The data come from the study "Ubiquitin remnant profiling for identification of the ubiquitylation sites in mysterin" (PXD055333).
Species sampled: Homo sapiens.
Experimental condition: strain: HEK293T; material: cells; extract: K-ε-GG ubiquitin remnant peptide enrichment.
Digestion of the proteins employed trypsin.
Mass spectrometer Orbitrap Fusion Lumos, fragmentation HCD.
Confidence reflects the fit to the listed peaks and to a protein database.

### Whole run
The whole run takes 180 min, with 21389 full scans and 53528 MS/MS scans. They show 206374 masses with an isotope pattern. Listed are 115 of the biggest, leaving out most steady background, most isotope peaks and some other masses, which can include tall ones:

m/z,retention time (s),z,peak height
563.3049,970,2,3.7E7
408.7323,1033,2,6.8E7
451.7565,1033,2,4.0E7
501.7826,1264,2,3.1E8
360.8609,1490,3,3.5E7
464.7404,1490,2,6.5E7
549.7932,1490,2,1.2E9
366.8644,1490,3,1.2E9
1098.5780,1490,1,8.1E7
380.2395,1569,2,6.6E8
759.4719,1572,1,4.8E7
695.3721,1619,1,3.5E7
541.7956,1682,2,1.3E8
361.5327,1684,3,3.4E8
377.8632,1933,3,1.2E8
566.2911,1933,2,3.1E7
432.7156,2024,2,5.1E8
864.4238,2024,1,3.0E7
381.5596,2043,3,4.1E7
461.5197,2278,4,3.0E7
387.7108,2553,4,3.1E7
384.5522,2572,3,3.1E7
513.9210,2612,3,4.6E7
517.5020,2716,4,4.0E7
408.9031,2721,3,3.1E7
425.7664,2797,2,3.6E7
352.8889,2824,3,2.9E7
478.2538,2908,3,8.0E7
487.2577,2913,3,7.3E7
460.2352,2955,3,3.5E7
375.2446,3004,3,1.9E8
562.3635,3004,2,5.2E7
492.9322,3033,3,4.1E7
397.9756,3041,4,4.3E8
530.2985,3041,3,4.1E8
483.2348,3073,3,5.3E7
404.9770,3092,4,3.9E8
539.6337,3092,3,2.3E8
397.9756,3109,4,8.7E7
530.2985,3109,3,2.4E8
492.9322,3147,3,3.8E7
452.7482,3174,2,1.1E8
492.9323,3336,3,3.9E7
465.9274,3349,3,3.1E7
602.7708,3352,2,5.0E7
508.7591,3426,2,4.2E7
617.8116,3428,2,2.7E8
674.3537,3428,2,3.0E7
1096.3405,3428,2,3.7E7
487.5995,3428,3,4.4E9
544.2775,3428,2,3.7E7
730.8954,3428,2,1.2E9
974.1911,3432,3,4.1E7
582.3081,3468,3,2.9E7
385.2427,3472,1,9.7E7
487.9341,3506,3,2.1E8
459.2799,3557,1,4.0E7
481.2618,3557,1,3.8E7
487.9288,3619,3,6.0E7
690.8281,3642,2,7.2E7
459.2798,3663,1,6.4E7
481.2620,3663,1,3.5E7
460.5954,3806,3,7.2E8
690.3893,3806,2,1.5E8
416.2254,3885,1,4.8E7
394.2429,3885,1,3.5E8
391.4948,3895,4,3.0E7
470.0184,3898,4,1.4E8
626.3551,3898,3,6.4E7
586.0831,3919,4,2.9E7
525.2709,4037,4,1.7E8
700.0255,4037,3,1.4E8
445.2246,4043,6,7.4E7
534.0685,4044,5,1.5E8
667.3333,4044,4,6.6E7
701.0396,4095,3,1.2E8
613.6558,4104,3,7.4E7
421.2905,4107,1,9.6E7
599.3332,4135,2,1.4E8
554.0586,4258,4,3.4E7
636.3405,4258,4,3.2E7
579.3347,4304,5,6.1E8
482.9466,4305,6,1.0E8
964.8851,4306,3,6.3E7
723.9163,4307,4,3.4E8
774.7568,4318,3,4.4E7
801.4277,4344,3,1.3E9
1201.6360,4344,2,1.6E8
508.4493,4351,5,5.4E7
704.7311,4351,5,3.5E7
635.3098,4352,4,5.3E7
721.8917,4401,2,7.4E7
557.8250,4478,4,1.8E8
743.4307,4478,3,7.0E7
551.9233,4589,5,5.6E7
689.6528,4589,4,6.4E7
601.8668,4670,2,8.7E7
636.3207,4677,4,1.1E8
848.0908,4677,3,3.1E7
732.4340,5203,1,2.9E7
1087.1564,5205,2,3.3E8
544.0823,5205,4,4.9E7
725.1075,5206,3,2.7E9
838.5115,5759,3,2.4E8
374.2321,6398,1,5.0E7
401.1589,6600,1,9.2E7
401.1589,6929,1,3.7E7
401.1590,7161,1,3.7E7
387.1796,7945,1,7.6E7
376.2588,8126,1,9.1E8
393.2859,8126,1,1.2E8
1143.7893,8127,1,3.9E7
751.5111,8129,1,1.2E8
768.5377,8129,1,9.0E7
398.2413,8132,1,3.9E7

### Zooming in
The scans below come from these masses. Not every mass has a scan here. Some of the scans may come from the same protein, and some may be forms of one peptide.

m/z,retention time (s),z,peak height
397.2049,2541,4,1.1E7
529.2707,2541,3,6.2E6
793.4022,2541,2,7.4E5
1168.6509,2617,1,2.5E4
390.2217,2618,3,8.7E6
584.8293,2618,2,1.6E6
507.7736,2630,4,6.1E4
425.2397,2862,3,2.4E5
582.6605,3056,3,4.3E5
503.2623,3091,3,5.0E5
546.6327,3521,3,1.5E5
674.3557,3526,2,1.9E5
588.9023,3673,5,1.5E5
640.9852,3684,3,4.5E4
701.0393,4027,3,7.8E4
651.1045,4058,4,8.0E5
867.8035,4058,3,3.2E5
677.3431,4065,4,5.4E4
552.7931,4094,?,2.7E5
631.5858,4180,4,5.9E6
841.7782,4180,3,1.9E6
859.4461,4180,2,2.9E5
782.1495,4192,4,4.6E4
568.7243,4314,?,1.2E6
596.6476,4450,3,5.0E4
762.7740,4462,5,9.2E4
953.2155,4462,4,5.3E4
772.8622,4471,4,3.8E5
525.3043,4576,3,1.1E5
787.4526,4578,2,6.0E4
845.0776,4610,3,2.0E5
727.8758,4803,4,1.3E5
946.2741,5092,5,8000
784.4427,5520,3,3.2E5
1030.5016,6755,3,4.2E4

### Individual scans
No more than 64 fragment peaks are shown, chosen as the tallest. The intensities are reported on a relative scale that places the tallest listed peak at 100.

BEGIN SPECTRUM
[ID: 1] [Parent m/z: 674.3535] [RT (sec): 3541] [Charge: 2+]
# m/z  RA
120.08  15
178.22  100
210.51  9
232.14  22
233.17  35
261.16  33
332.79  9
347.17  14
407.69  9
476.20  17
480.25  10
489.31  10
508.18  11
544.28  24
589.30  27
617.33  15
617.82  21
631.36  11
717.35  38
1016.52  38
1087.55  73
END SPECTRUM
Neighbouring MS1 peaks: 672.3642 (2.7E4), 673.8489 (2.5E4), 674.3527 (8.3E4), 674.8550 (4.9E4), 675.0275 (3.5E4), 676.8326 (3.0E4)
Fragment assignments:
232.14: y(2)
347.17: y(3)
476.20: y(4)
589.30: y(5)
717.35: y(6)
480.25: y(7) 2+
1016.52: y(8)
1087.55: y(9)
544.28: y(9) 2+
617.82: y(10) 2+
261.16: b(2)
631.36: b(5)
233.17: a(2)
120.08: immonium F
Best hit: IFAGK(+114.04)QLEDGR [99%]
From: Ubiquitin-ribosomal protein eS31 fusion protein (RPS27A, P62979) (or a close relative)

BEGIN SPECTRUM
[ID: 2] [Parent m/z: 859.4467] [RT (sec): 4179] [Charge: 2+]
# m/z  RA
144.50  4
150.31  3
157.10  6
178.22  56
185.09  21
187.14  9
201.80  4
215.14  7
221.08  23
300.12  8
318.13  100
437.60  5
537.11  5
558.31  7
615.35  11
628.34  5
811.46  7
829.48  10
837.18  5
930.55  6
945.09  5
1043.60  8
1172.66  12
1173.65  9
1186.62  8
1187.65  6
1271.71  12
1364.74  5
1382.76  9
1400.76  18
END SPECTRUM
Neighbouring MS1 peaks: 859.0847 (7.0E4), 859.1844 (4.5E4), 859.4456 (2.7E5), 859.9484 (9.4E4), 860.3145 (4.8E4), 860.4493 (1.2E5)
Fragment assignments:
221.08: y(2)
318.13: y(3)
215.14: b(2)
615.35: b(5)
829.48: b(7)
1043.60: b(9)
1172.66: b(10)
1271.71: b(11)
1400.76: b(12)
300.12: y(3)-H2O
811.46: b(7)-H2O
1382.76: b(12)-H2O
187.14: a(2)
157.10: internal-PS-CO
185.09: internal-PS
Best hit: TLTGK(+114.04)TITLEVEPSD [99%]
From: Ubiquitin-ribosomal protein eS31 fusion protein (RPS27A, P62979) (or a close relative)

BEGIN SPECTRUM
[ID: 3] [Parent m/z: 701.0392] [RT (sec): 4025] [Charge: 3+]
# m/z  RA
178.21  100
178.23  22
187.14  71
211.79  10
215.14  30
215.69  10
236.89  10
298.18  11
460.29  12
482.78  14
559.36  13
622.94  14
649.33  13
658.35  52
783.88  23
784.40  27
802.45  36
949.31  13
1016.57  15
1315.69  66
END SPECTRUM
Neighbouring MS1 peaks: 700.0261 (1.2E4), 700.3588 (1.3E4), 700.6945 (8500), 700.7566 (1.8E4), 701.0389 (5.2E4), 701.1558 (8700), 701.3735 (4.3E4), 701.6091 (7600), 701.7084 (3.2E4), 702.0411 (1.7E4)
Fragment assignments:
460.29: y(3)
559.36: y(4)
802.45: y(6)
1016.57: y(8)
1315.69: y(11)
658.35: y(11) 2+
215.14: b(2)
649.33: y(11)-H2O 2+
298.18: b(3)-H2O
187.14: a(2)
Best hit: TITLEVEPSDTIENVK(+114.04)AK [90%]
From: Ubiquitin-ribosomal protein eS31 fusion protein (RPS27A, P62979) (or a close relative)

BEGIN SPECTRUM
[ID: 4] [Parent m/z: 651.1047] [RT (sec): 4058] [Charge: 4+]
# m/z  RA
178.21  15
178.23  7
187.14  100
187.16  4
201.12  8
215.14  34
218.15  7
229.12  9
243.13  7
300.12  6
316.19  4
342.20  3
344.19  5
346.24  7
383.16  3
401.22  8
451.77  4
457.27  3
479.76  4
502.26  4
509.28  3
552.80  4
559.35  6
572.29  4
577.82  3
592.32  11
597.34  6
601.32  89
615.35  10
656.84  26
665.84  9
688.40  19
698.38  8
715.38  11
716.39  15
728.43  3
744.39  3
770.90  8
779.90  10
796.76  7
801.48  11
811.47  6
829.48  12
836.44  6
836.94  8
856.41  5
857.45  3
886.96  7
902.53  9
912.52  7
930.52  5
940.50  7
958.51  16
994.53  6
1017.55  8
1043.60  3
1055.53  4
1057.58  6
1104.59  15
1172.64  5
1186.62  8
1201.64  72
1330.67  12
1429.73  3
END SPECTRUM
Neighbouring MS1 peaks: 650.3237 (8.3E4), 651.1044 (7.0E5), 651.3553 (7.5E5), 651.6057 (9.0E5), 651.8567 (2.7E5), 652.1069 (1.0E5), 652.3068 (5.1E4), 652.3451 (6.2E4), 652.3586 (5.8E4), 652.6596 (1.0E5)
Compared with scan 2, the neutral mass is about 883.51 Da heavier. Recurring here: scan 2's b(2), b(5), b(7) and b(9). Shifted by that mass: scan 2's y(2) to 1104.59 (y(10) here), y(3) to 1201.64 (y(11) here).
Fragment assignments:
218.15: y(2)
346.24: y(3)
559.35: y(5)
688.40: y(6)
801.48: y(7)
902.53: y(8)
451.77: y(8) 2+
1017.55: y(9)
509.28: y(9) 2+
1104.59: y(10)
552.80: y(10) 2+
1201.64: y(11)
601.32: y(11) 2+
401.22: y(11) 3+
1330.67: y(12)
665.84: y(12) 2+
1429.73: y(13)
715.38: y(13) 2+
779.90: y(14) 2+
836.44: y(15) 2+
886.96: y(16) 2+
215.14: b(2)
316.19: b(3)
615.35: b(5)
716.39: b(6)
829.48: b(7)
930.52: b(8)
1043.60: b(9)
1172.64: b(10)
201.12: y(2)-NH3
592.32: y(11)-H2O 2+
656.84: y(12)-H2O 2+
770.90: y(14)-H2O 2+
597.34: b(5)-H2O
698.38: b(6)-H2O
811.47: b(7)-H2O
912.52: b(8)-H2O
577.82: b(10)-H2O 2+
187.14: a(2)
229.12: internal-EV
243.13: internal-LE
300.12: internal-PSD
342.20: internal-LEV
502.26: internal-TGK(+114.04)T
836.94: y(15) 2+ isotope
Best hit: TLTGK(+114.04)TITLEVEPSDTIENVKAK [99%]
From: Ubiquitin-ribosomal protein eS31 fusion protein (RPS27A, P62979) (or a close relative)

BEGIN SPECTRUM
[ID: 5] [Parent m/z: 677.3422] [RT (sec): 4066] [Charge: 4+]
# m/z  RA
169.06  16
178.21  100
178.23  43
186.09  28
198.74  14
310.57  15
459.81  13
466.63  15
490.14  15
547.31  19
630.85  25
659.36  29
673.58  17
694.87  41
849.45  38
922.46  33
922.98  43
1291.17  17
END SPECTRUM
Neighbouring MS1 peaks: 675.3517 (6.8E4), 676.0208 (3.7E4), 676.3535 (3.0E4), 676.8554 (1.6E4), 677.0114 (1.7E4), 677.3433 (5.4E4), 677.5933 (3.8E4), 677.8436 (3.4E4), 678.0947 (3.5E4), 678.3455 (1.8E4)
Fragment assignments:
630.85: y(11) 2+
659.36: y(12) 2+
694.87: y(13) 2+
922.98: y(17) 2+
849.45: y(16)-H2O 2+
Best hit: IFDLGSDNEEVVAGPAPAHAK(+114.04)EGLR [60%]
From: F-box/WD repeat-containing protein 5 (FBXW5, Q969U6), if the peptide is right

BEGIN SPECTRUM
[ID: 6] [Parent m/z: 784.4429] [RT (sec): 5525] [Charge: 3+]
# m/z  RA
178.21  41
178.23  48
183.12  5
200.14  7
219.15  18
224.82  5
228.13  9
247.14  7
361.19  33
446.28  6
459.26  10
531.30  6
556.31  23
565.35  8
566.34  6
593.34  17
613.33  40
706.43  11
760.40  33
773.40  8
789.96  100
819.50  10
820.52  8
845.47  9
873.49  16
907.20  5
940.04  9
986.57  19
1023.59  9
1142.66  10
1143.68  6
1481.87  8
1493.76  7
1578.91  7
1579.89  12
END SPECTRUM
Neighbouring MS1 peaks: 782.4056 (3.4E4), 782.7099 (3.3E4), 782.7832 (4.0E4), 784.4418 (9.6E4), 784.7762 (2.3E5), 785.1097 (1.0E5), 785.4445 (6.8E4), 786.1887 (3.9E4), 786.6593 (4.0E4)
Fragment assignments:
459.26: y(5)
556.31: y(6)
613.33: y(7)
760.40: y(8)
873.49: y(9)
986.57: y(10)
1142.66: y(12)
1578.91: y(15)
789.96: y(15) 2+
247.14: b(2)
361.19: b(3)
531.30: b(5)
845.47: y(16)-H2O 2+
219.15: a(2)
200.14: internal-NL-CO
228.13: internal-NL
593.34: internal-PPK(+114.04)GV
706.43: internal-PPK(+114.04)GVL
Best hit: FVNLGIEPPK(+114.04)GVLLFGPPGTGK [99%]
From: 26S proteasome regulatory subunit 7 (PSMC2, P35998)

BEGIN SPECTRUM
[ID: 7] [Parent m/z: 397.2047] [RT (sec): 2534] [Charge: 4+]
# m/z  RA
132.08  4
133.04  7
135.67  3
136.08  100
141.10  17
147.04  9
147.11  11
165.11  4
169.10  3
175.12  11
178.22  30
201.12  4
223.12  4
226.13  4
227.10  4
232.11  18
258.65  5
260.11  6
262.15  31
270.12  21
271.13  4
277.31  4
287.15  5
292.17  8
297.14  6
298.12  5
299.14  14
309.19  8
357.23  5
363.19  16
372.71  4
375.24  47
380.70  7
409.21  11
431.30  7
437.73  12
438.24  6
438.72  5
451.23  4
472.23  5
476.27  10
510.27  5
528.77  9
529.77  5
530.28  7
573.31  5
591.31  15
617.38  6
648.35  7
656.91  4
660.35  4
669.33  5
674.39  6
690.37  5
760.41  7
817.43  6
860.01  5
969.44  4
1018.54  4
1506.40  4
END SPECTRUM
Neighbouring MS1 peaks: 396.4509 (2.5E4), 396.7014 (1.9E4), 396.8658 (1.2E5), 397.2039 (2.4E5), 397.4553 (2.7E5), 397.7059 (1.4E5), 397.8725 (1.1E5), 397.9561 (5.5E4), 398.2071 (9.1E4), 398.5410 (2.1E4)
Fragment assignments:
175.12: y(1)
262.15: y(2)
375.24: y(3)
617.38: y(4)
309.19: y(4) 2+
674.39: y(5)
669.33: b(5)
969.44: b(8)
357.23: y(3)-H2O
299.14: a(2)
136.08: immonium Y
Best hit: YYKVDENGK(+114.04)ISR [99%]
From: Ubiquitin-ribosomal protein eS31 fusion protein (RPS27A, P62979)

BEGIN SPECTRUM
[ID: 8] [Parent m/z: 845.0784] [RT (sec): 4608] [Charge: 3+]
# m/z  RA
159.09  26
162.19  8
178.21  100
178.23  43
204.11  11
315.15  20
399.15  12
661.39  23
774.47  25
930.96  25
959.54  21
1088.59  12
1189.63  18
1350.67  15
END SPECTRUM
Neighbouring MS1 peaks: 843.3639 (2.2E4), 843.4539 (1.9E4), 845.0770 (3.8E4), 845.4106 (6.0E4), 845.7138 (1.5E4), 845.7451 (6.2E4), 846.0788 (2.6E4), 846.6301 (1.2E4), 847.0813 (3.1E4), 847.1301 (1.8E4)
Fragment assignments:
661.39: y(4)
774.47: y(5)
959.54: y(7)
1088.59: y(8)
1189.63: y(9)
930.96: y(15) 2+
315.15: b(2)
399.15: internal-PADD
159.09: immonium W
Best hit: WQASSLPADDLC(+57.02)TENAIMLK(+114.04)R [90%]
From: Cytoplasmic dynein 1 heavy chain 1 (DYNC1H1, Q14204)

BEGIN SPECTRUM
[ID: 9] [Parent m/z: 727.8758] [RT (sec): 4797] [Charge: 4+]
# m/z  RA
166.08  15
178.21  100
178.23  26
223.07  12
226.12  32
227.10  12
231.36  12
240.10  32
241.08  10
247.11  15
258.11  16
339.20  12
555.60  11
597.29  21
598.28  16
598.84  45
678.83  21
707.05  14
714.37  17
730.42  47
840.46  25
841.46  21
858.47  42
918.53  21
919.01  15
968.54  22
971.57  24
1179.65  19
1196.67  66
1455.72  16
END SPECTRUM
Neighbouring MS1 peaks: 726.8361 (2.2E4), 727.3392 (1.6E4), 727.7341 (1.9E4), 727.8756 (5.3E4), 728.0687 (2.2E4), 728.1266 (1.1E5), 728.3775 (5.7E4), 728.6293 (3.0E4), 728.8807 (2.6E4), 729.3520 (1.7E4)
Fragment assignments:
730.42: y(6)
858.47: y(7)
971.57: y(8)
1196.67: y(10)
598.84: y(10) 2+
258.11: b(2)
840.46: y(7)-H2O
841.46: y(7)-NH3
1179.65: y(10)-NH3
240.10: b(2)-H2O
241.08: b(2)-NH3
226.12: internal-QP
227.10: internal-PE
339.20: internal-PQL
Best hit: EQPEK(+114.04)EPELQQYVPQLQNNTILR [60%]
From: Eukaryotic translation initiation factor 3 subunit A (EIF3A, Q14152), if the peptide is right

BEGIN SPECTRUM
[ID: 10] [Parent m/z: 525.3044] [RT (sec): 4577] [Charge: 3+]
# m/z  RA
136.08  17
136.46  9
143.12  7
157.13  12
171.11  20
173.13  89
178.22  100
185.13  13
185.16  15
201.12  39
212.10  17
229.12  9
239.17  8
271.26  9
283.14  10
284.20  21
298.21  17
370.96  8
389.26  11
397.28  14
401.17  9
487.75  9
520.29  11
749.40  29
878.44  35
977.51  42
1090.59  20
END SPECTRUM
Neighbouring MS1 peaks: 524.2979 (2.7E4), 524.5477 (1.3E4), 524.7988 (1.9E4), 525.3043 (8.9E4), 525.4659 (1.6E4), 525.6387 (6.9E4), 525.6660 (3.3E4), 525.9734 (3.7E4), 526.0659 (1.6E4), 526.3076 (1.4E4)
Fragment assignments:
389.26: y(2)
520.29: y(3)
749.40: y(5)
878.44: y(6)
977.51: y(7)
1090.59: y(8)
201.12: b(2)
173.13: a(2)
143.12: internal-VA-CO
157.13: internal-AL-CO
171.11: internal-VA
185.13: internal-AL
229.12: internal-VE
284.20: internal-LVA
298.21: internal-ALL
397.28: internal-LVAL
Best hit: SLVALLVETQMK(+114.04)K [85%]; or SLVALLVETQMKK(+114.04) [10%]
The fragments leave the site open.
From: SWI/SNF complex subunit SMARCC1 (SMARCC1, Q92922) (or a close relative)

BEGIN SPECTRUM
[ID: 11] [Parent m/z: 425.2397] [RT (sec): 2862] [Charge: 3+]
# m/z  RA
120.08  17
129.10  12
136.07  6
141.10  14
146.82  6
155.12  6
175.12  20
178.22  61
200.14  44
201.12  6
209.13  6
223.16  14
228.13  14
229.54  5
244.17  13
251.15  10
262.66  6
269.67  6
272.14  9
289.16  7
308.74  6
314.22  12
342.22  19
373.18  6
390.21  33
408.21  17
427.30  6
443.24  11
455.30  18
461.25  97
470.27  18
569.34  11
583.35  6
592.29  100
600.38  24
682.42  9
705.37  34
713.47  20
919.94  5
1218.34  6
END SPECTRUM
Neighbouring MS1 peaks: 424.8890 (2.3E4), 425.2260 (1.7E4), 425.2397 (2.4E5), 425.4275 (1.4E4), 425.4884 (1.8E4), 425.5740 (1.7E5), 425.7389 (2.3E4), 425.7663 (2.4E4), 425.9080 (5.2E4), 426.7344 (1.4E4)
Fragment assignments:
175.12: y(1)
289.16: y(2)
390.21: y(3)
461.25: y(4)
592.29: y(5)
705.37: y(6)
228.13: b(2)
470.27: b(3)
569.34: b(4)
682.42: b(5)
272.14: y(2)-NH3
373.18: y(3)-NH3
443.24: y(4)-H2O
200.14: a(2)
314.22: internal-K(+114.04)V-CO
342.22: internal-K(+114.04)V
455.30: internal-IK(+114.04)V
Best hit: NIK(+114.04)VIMATNR [50%]; or NIK(+114.04)VLMATNR [50%]
I/L variants: identical fragment masses.
From: 26S proteasome regulatory subunit 7 (PSMC2, P35998) (or a close relative)

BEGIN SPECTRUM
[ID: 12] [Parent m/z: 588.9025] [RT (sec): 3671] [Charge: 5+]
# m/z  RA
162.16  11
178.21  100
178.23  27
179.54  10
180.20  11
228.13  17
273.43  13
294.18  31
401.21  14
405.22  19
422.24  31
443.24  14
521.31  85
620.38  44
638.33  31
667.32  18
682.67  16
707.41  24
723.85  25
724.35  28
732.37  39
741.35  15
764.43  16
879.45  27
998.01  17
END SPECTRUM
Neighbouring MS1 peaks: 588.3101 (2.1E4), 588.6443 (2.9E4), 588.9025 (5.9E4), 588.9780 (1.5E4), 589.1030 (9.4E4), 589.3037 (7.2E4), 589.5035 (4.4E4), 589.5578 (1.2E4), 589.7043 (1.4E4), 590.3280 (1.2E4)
Fragment assignments:
294.18: y(2)
422.24: y(3)
521.31: y(4)
620.38: y(5)
707.41: y(6)
764.43: y(7)
405.22: y(3)-NH3
667.32: b(11)-H2O 2+
228.13: internal-IN
Best hit: EGVK(+114.04)TENNDHINLKVAGQDGSVVQFK [65%]; or EGVKTENNDHINLK(+114.04)VAGQDGSVVQFK [25%]
The fragments leave the site open.
From: Small ubiquitin-related modifier 2 (SUMO2, P61956)

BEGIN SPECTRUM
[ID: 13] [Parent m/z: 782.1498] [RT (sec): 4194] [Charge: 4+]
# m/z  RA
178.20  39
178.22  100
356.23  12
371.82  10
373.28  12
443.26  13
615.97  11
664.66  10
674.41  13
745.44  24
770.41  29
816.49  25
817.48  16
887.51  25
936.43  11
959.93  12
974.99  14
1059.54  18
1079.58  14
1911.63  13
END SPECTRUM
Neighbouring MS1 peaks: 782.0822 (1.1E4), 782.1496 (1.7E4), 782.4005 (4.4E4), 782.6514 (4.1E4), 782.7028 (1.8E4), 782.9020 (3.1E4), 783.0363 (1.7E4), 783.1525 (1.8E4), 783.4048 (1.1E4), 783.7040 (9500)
Fragment assignments: none made
Best hit: unknown

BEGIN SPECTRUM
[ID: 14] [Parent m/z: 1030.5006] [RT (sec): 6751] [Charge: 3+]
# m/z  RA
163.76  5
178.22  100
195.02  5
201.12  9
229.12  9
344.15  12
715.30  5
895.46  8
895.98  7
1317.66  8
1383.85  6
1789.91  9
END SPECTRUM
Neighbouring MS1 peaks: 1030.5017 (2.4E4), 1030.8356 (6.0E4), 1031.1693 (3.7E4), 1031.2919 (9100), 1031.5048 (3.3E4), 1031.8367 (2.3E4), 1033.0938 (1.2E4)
Fragment assignments:
1317.66: y(10)
1789.91: y(14)
895.46: y(14) 2+
229.12: b(2)
344.15: b(3)
201.12: a(2)
Best hit: DIDIEDLEELDPDFIMAK(+114.04)QVEQLEK [55%]
From: Eukaryotic translation initiation factor 3 subunit A (EIF3A, Q14152), if the peptide is right

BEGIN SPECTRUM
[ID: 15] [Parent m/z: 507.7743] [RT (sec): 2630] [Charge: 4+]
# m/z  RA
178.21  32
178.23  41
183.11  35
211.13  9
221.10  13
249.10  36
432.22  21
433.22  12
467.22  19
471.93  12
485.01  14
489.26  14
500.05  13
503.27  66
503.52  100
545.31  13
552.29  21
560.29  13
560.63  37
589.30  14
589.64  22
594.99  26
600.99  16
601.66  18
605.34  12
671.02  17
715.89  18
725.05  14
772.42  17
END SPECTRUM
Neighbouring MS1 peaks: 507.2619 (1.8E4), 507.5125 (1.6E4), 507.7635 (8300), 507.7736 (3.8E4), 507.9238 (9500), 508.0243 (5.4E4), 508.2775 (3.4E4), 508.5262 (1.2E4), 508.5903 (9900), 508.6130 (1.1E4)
Fragment assignments:
432.22: y(3)
545.31: y(4)
715.89: y(10) 2+
772.42: y(11) 2+
600.99: y(13) 3+
467.22: b(4)-H2O
503.27: precursor-H2O 4+
503.52: precursor-NH3 4+
Best hit: QVEQLEKEKK(+114.04)ELQER [35%]; or QVEQLEK(+114.04)EKKELQER [30%]; or QVEQLEKEK(+114.04)KELQER [20%]
The fragments leave the site open.
From: Eukaryotic translation initiation factor 3 subunit A (EIF3A, Q14152)

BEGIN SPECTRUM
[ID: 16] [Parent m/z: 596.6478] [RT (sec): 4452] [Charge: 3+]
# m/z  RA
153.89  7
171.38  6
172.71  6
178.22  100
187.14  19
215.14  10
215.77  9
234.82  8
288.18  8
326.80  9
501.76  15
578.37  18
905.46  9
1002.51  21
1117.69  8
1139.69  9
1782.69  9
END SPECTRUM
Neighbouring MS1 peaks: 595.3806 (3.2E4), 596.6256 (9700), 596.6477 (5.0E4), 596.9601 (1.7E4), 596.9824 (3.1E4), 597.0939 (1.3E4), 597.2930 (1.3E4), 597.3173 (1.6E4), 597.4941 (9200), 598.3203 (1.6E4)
Relative to scan 3, the neutral mass is about 313.17 Da lighter. Recurring here: scan 3's b(2). Moved by the same mass, divided by the ion's charge: that scan's y(11) to 1002.51 (y(9) here), y(11) 2+ to 501.76 (y(9) 2+ here).
Fragment assignments:
905.46: y(8)
1002.51: y(9)
501.76: y(9) 2+
215.14: b(2)
187.14: a(2)
Best hit: TITLEVEPSDTIENVK [60%]
From: Ubiquitin-ribosomal protein eS31 fusion protein (RPS27A, P62979) (or a close relative), if the peptide is right

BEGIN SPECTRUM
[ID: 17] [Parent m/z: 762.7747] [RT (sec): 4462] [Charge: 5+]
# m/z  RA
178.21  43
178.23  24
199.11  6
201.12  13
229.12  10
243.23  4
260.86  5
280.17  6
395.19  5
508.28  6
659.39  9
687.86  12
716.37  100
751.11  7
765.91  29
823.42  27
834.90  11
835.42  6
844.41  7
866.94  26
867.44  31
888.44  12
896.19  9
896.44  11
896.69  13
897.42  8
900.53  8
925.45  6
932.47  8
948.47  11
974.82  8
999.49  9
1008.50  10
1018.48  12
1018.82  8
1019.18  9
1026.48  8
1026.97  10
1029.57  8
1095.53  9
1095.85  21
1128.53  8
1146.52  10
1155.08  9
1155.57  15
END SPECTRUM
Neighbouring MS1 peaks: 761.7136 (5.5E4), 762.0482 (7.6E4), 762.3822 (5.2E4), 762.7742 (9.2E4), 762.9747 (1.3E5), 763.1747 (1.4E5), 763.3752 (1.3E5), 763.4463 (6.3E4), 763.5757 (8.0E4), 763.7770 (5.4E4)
Fragment assignments:
659.39: y(4)
900.53: y(6)
1029.57: y(7)
687.86: y(10) 2+
716.37: y(11) 2+
765.91: y(12) 2+
823.42: y(13) 2+
866.94: y(14) 2+
948.47: y(15) 2+
1095.53: y(27) 3+
229.12: b(2)
508.28: b(5)-H2O
201.12: a(2)
199.11: internal-PT
867.44: y(14) 2+ isotope
1095.85: y(27) 3+ isotope
Best hit: IDPTVTMMQVEEKPDVTYSDVGGC(+57.02)KEQIEK(+114.04)LR [90%]
From: 26S proteasome regulatory subunit 7 (PSMC2, P35998)

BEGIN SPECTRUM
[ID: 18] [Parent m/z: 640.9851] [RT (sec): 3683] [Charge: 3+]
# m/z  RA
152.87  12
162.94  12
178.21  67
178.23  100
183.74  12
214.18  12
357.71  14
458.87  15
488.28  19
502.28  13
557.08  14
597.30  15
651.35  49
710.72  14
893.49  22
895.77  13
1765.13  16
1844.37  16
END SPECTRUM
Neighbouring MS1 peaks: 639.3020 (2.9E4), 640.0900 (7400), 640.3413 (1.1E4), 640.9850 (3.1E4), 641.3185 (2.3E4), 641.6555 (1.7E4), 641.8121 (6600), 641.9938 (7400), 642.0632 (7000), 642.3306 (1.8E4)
Fragment assignments:
488.28: y(4)
651.35: y(5)
893.49: y(6)
Best hit: QNFHMEQLK(+114.04)YAELR [60%]
From: SWI/SNF complex subunit SMARCC1 (SMARCC1, Q92922), if the peptide is right

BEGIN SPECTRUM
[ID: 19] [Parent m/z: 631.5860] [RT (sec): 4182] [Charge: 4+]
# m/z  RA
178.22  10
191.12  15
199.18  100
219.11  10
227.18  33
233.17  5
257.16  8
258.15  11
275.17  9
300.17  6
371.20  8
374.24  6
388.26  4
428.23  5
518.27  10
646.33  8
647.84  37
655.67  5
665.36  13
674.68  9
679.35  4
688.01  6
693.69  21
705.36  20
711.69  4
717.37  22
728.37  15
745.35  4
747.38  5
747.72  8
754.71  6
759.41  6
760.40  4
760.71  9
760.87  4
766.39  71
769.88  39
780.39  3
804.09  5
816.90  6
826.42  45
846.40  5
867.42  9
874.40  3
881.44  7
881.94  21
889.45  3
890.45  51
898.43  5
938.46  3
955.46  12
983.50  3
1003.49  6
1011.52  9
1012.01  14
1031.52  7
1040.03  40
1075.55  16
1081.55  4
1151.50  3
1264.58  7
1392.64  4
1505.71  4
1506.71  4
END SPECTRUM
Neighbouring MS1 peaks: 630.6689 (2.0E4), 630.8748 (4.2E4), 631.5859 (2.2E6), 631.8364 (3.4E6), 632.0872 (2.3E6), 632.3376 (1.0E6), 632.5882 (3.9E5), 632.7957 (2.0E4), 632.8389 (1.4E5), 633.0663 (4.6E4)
Fragment assignments:
275.17: y(2)
388.26: y(3)
665.36: y(5)
780.39: y(6)
867.42: y(7)
1081.55: y(9)
647.84: y(11) 2+
705.36: y(12) 2+
769.88: y(13) 2+
826.42: y(14) 2+
890.45: y(15) 2+
1040.03: y(17) 2+
693.69: y(17) 3+
1075.55: y(18) 2+
717.37: y(18) 3+
766.39: y(19) 3+
804.09: y(20) 3+
227.18: b(2)
374.24: b(3)
1011.52: b(17) 2+
674.68: b(17) 3+
257.16: y(2)-H2O
258.15: y(2)-NH3
760.87: y(13)-H2O 2+
881.44: y(15)-H2O 2+
881.94: y(15)-NH3 2+
1031.52: y(17)-NH3 2+
199.18: a(2)
191.12: internal-FA-CO
219.11: internal-FA
300.17: internal-GK(+114.04)
371.20: internal-K(+114.04)Q
428.23: internal-GK(+114.04)Q
518.27: internal-FAGK(+114.04)
1012.01: b(17) 2+ isotope
Best hit: LIFAGK(+114.04)QLEDGRTLSDYNIQK [99%]
From: Ubiquitin-ribosomal protein eS31 fusion protein (RPS27A, P62979) (or a close relative)

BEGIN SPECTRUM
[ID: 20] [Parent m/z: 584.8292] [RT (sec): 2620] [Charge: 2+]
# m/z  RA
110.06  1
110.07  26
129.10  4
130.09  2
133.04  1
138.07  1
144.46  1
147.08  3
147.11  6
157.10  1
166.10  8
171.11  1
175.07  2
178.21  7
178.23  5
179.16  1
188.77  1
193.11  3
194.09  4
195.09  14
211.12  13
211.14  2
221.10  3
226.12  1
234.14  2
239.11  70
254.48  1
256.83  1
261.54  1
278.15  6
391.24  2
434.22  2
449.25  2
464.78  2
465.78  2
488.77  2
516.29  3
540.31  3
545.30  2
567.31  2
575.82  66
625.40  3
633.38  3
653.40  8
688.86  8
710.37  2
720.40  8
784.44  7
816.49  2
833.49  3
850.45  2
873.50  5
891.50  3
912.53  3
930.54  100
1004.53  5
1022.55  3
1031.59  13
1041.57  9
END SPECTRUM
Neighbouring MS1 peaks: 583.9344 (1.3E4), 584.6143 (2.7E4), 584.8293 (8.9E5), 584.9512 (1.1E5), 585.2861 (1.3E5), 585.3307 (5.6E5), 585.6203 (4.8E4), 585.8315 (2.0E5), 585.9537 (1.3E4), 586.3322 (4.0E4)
Fragment assignments:
147.11: y(1)
278.15: y(2)
391.24: y(3)
633.38: y(4)
720.40: y(5)
833.49: y(6)
930.54: y(7)
465.78: y(7) 2+
1031.59: y(8)
516.29: y(8) 2+
239.11: b(2)
449.25: b(4)
891.50: b(7)
1022.55: b(8)
129.10: y(1)-H2O
130.09: y(1)-NH3
912.53: y(7)-H2O
221.10: b(2)-H2O
873.50: b(7)-H2O
1004.53: b(8)-H2O
211.12: a(2)
575.82: precursor-H2O 2+
540.31: internal-PLSK(+114.04)
653.40: internal-PLSK(+114.04)L
784.44: internal-PLSK(+114.04)LM
110.07: immonium H
Best hit: HTPLSK(+114.04)LMK [99%]
From: Small ubiquitin-related modifier 2 (SUMO2, P61956) (or a close relative)

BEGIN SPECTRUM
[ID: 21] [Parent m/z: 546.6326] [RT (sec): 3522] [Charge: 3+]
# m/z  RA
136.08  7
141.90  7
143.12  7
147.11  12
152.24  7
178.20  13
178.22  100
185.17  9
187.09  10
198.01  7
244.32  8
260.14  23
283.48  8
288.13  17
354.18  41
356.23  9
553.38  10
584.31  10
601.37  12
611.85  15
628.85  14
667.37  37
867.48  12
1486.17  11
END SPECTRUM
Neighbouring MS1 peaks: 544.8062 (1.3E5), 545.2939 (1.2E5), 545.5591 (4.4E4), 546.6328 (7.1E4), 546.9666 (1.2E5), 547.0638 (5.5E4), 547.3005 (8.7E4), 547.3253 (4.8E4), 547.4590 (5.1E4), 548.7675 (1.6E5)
Fragment assignments:
147.11: y(1)
601.37: y(5)
867.48: y(7)
611.85: y(9) 2+
288.13: b(2)
667.37: y(10)-NH3 2+
260.14: a(2)
Best hit: TWQK(+114.04)IHEPIMLK [90%]
From: Eukaryotic translation initiation factor 3 subunit A (EIF3A, Q14152)

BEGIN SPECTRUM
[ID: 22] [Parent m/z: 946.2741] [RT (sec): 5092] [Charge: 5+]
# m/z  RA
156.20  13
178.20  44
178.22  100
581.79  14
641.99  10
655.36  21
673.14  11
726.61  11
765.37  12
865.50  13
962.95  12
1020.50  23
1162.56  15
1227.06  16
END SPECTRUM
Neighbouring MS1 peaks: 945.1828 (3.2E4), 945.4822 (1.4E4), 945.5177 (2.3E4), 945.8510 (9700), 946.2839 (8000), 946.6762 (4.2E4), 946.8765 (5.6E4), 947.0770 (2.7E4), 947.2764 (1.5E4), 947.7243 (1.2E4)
Fragment assignments:
962.95: y(17) 2+
655.36: b(5)
865.50: b(7)
Best hit: YQIHIPLPPK(+114.04)IDPTVTMMQVEEKPDVTYSDVGGC(+57.02)KEQIEK [25%]; or YQIHIPLPPKIDPTVTMMQVEEKPDVTYSDVGGC(+57.02)K(+114.04)EQIEK [20%]; or YQIHIPLPPKIDPTVTMMQVEEK(+114.04)PDVTYSDVGGC(+57.02)KEQIEK [15%]
The fragments leave the site open.
From: 26S proteasome regulatory subunit 7 (PSMC2, P35998), if the peptide is right

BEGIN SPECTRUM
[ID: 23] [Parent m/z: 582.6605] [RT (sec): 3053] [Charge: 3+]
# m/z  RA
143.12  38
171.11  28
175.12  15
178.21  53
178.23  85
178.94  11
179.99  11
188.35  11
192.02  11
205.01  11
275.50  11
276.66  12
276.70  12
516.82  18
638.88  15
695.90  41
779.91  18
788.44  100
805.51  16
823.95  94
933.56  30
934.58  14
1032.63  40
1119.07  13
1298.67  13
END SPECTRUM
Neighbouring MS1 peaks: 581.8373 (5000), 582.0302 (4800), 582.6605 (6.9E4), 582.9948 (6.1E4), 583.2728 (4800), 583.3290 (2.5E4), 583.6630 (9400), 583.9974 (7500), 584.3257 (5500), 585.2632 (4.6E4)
Fragment assignments:
175.12: y(1)
805.51: y(5)
933.56: y(6)
1032.63: y(7)
516.82: y(7) 2+
695.90: y(11) 2+
788.44: y(13) 2+
823.95: y(14) 2+
171.11: b(2)
779.91: y(13)-NH3 2+
143.12: a(2)
Best hit: VAGQDGSVVQFK(+114.04)IKR [55%]; or VAGQDGSVVQFKIK(+114.04)R [45%]
The fragments leave the site open.
From: Small ubiquitin-related modifier 2 (SUMO2, P61956) (or a close relative)

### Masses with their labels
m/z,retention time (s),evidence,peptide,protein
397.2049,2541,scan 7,YYKVDENGK(+114.04)ISR,RPS27A
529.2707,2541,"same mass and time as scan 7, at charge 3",YYKVDENGK(+114.04)ISR,RPS27A
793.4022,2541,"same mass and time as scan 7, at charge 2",YYKVDENGK(+114.04)ISR,RPS27A
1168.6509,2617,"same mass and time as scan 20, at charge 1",HTPLSK(+114.04)LMK,SUMO2 (or a close relative)
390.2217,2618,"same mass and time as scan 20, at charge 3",HTPLSK(+114.04)LMK,SUMO2 (or a close relative)
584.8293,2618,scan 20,HTPLSK(+114.04)LMK,SUMO2 (or a close relative)
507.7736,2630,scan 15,QVEQLEKEKK(+114.04)ELQER (site uncertain),EIF3A
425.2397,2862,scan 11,NIK(+114.04)VIMATNR (I or L uncertain),PSMC2 (or a close relative)
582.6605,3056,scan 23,VAGQDGSVVQFK(+114.04)IKR (site uncertain),SUMO2 (or a close relative)
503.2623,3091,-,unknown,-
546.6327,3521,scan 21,TWQK(+114.04)IHEPIMLK,EIF3A
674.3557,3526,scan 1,IFAGK(+114.04)QLEDGR,RPS27A (or a close relative)
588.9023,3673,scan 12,EGVK(+114.04)TENNDHINLKVAGQDGSVVQFK (site uncertain),SUMO2
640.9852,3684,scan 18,QNFHMEQLK(+114.04)YAELR (uncertain),"SMARCC1, if the peptide is right"
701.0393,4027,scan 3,TITLEVEPSDTIENVK(+114.04)AK,RPS27A (or a close relative)
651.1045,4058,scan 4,TLTGK(+114.04)TITLEVEPSDTIENVKAK,RPS27A (or a close relative)
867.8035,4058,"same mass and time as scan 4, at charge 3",TLTGK(+114.04)TITLEVEPSDTIENVKAK,RPS27A (or a close relative)
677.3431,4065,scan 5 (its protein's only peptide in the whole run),IFDLGSDNEEVVAGPAPAHAK(+114.04)EGLR (uncertain),"FBXW5, if the peptide is right (rests on one peptide)"
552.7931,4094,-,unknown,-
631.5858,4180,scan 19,LIFAGK(+114.04)QLEDGRTLSDYNIQK,RPS27A (or a close relative)
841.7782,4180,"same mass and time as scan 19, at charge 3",LIFAGK(+114.04)QLEDGRTLSDYNIQK,RPS27A (or a close relative)
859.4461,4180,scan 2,TLTGK(+114.04)TITLEVEPSD,RPS27A (or a close relative)
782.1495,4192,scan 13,unknown,-
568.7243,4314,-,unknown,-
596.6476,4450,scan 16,TITLEVEPSDTIENVK (uncertain),"RPS27A (or a close relative), if the peptide is right"
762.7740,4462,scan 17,IDPTVTMMQVEEKPDVTYSDVGGC(+57.02)KEQIEK(+114.04)LR,PSMC2
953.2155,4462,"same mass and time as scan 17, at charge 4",IDPTVTMMQVEEKPDVTYSDVGGC(+57.02)KEQIEK(+114.04)LR,PSMC2
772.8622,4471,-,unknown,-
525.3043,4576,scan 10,SLVALLVETQMK(+114.04)K (site uncertain),SMARCC1 (or a close relative)
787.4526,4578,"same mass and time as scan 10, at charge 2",SLVALLVETQMK(+114.04)K (site uncertain),SMARCC1 (or a close relative)
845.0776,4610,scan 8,WQASSLPADDLC(+57.02)TENAIMLK(+114.04)R,DYNC1H1
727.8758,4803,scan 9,EQPEK(+114.04)EPELQQYVPQLQNNTILR (uncertain),"EIF3A, if the peptide is right"
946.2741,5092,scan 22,YQIHIPLPPK(+114.04)IDPTVTMMQVEEKPDVTYSDVGGC(+57.02)KEQIEK (only a guess),"PSMC2, if the peptide is right"
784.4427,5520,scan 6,FVNLGIEPPK(+114.04)GVLLFGPPGTGK,PSMC2
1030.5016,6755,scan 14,DIDIEDLEELDPDFIMAK(+114.04)QVEQLEK (uncertain),"EIF3A, if the peptide is right"

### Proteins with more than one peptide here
- Scans 1, 2, 3, 4, 7 and 19: 6 peptides of Ubiquitin-ribosomal protein eS31 fusion protein (RPS27A, P62979). These scans cover residues 7-29, 43-63 and 105-116 of its 156 residues. 5 of the peptides could also come from a close relative. Scan 16 may belong here too.
- Scans 6, 11 and 17: 3 peptides of 26S proteasome regulatory subunit 7 (PSMC2, P35998). These scans cover residues 157-188, 201-222 and 314-323 of its 433 residues. 1 of the peptides could also come from a close relative. Scan 22 may belong here too.
- Scans 12, 20 and 23: 3 peptides of Small ubiquitin-related modifier 2 (SUMO2, P61956). These scans cover residues 8-45 of its 95 residues. 2 of the peptides could also come from a close relative.
- Scans 15 and 21: 2 peptides of Eukaryotic translation initiation factor 3 subunit A (EIF3A, Q14152). These scans cover residues 42-53 and 673-687 of its 1382 residues. Scans 9 and 14 may belong here too.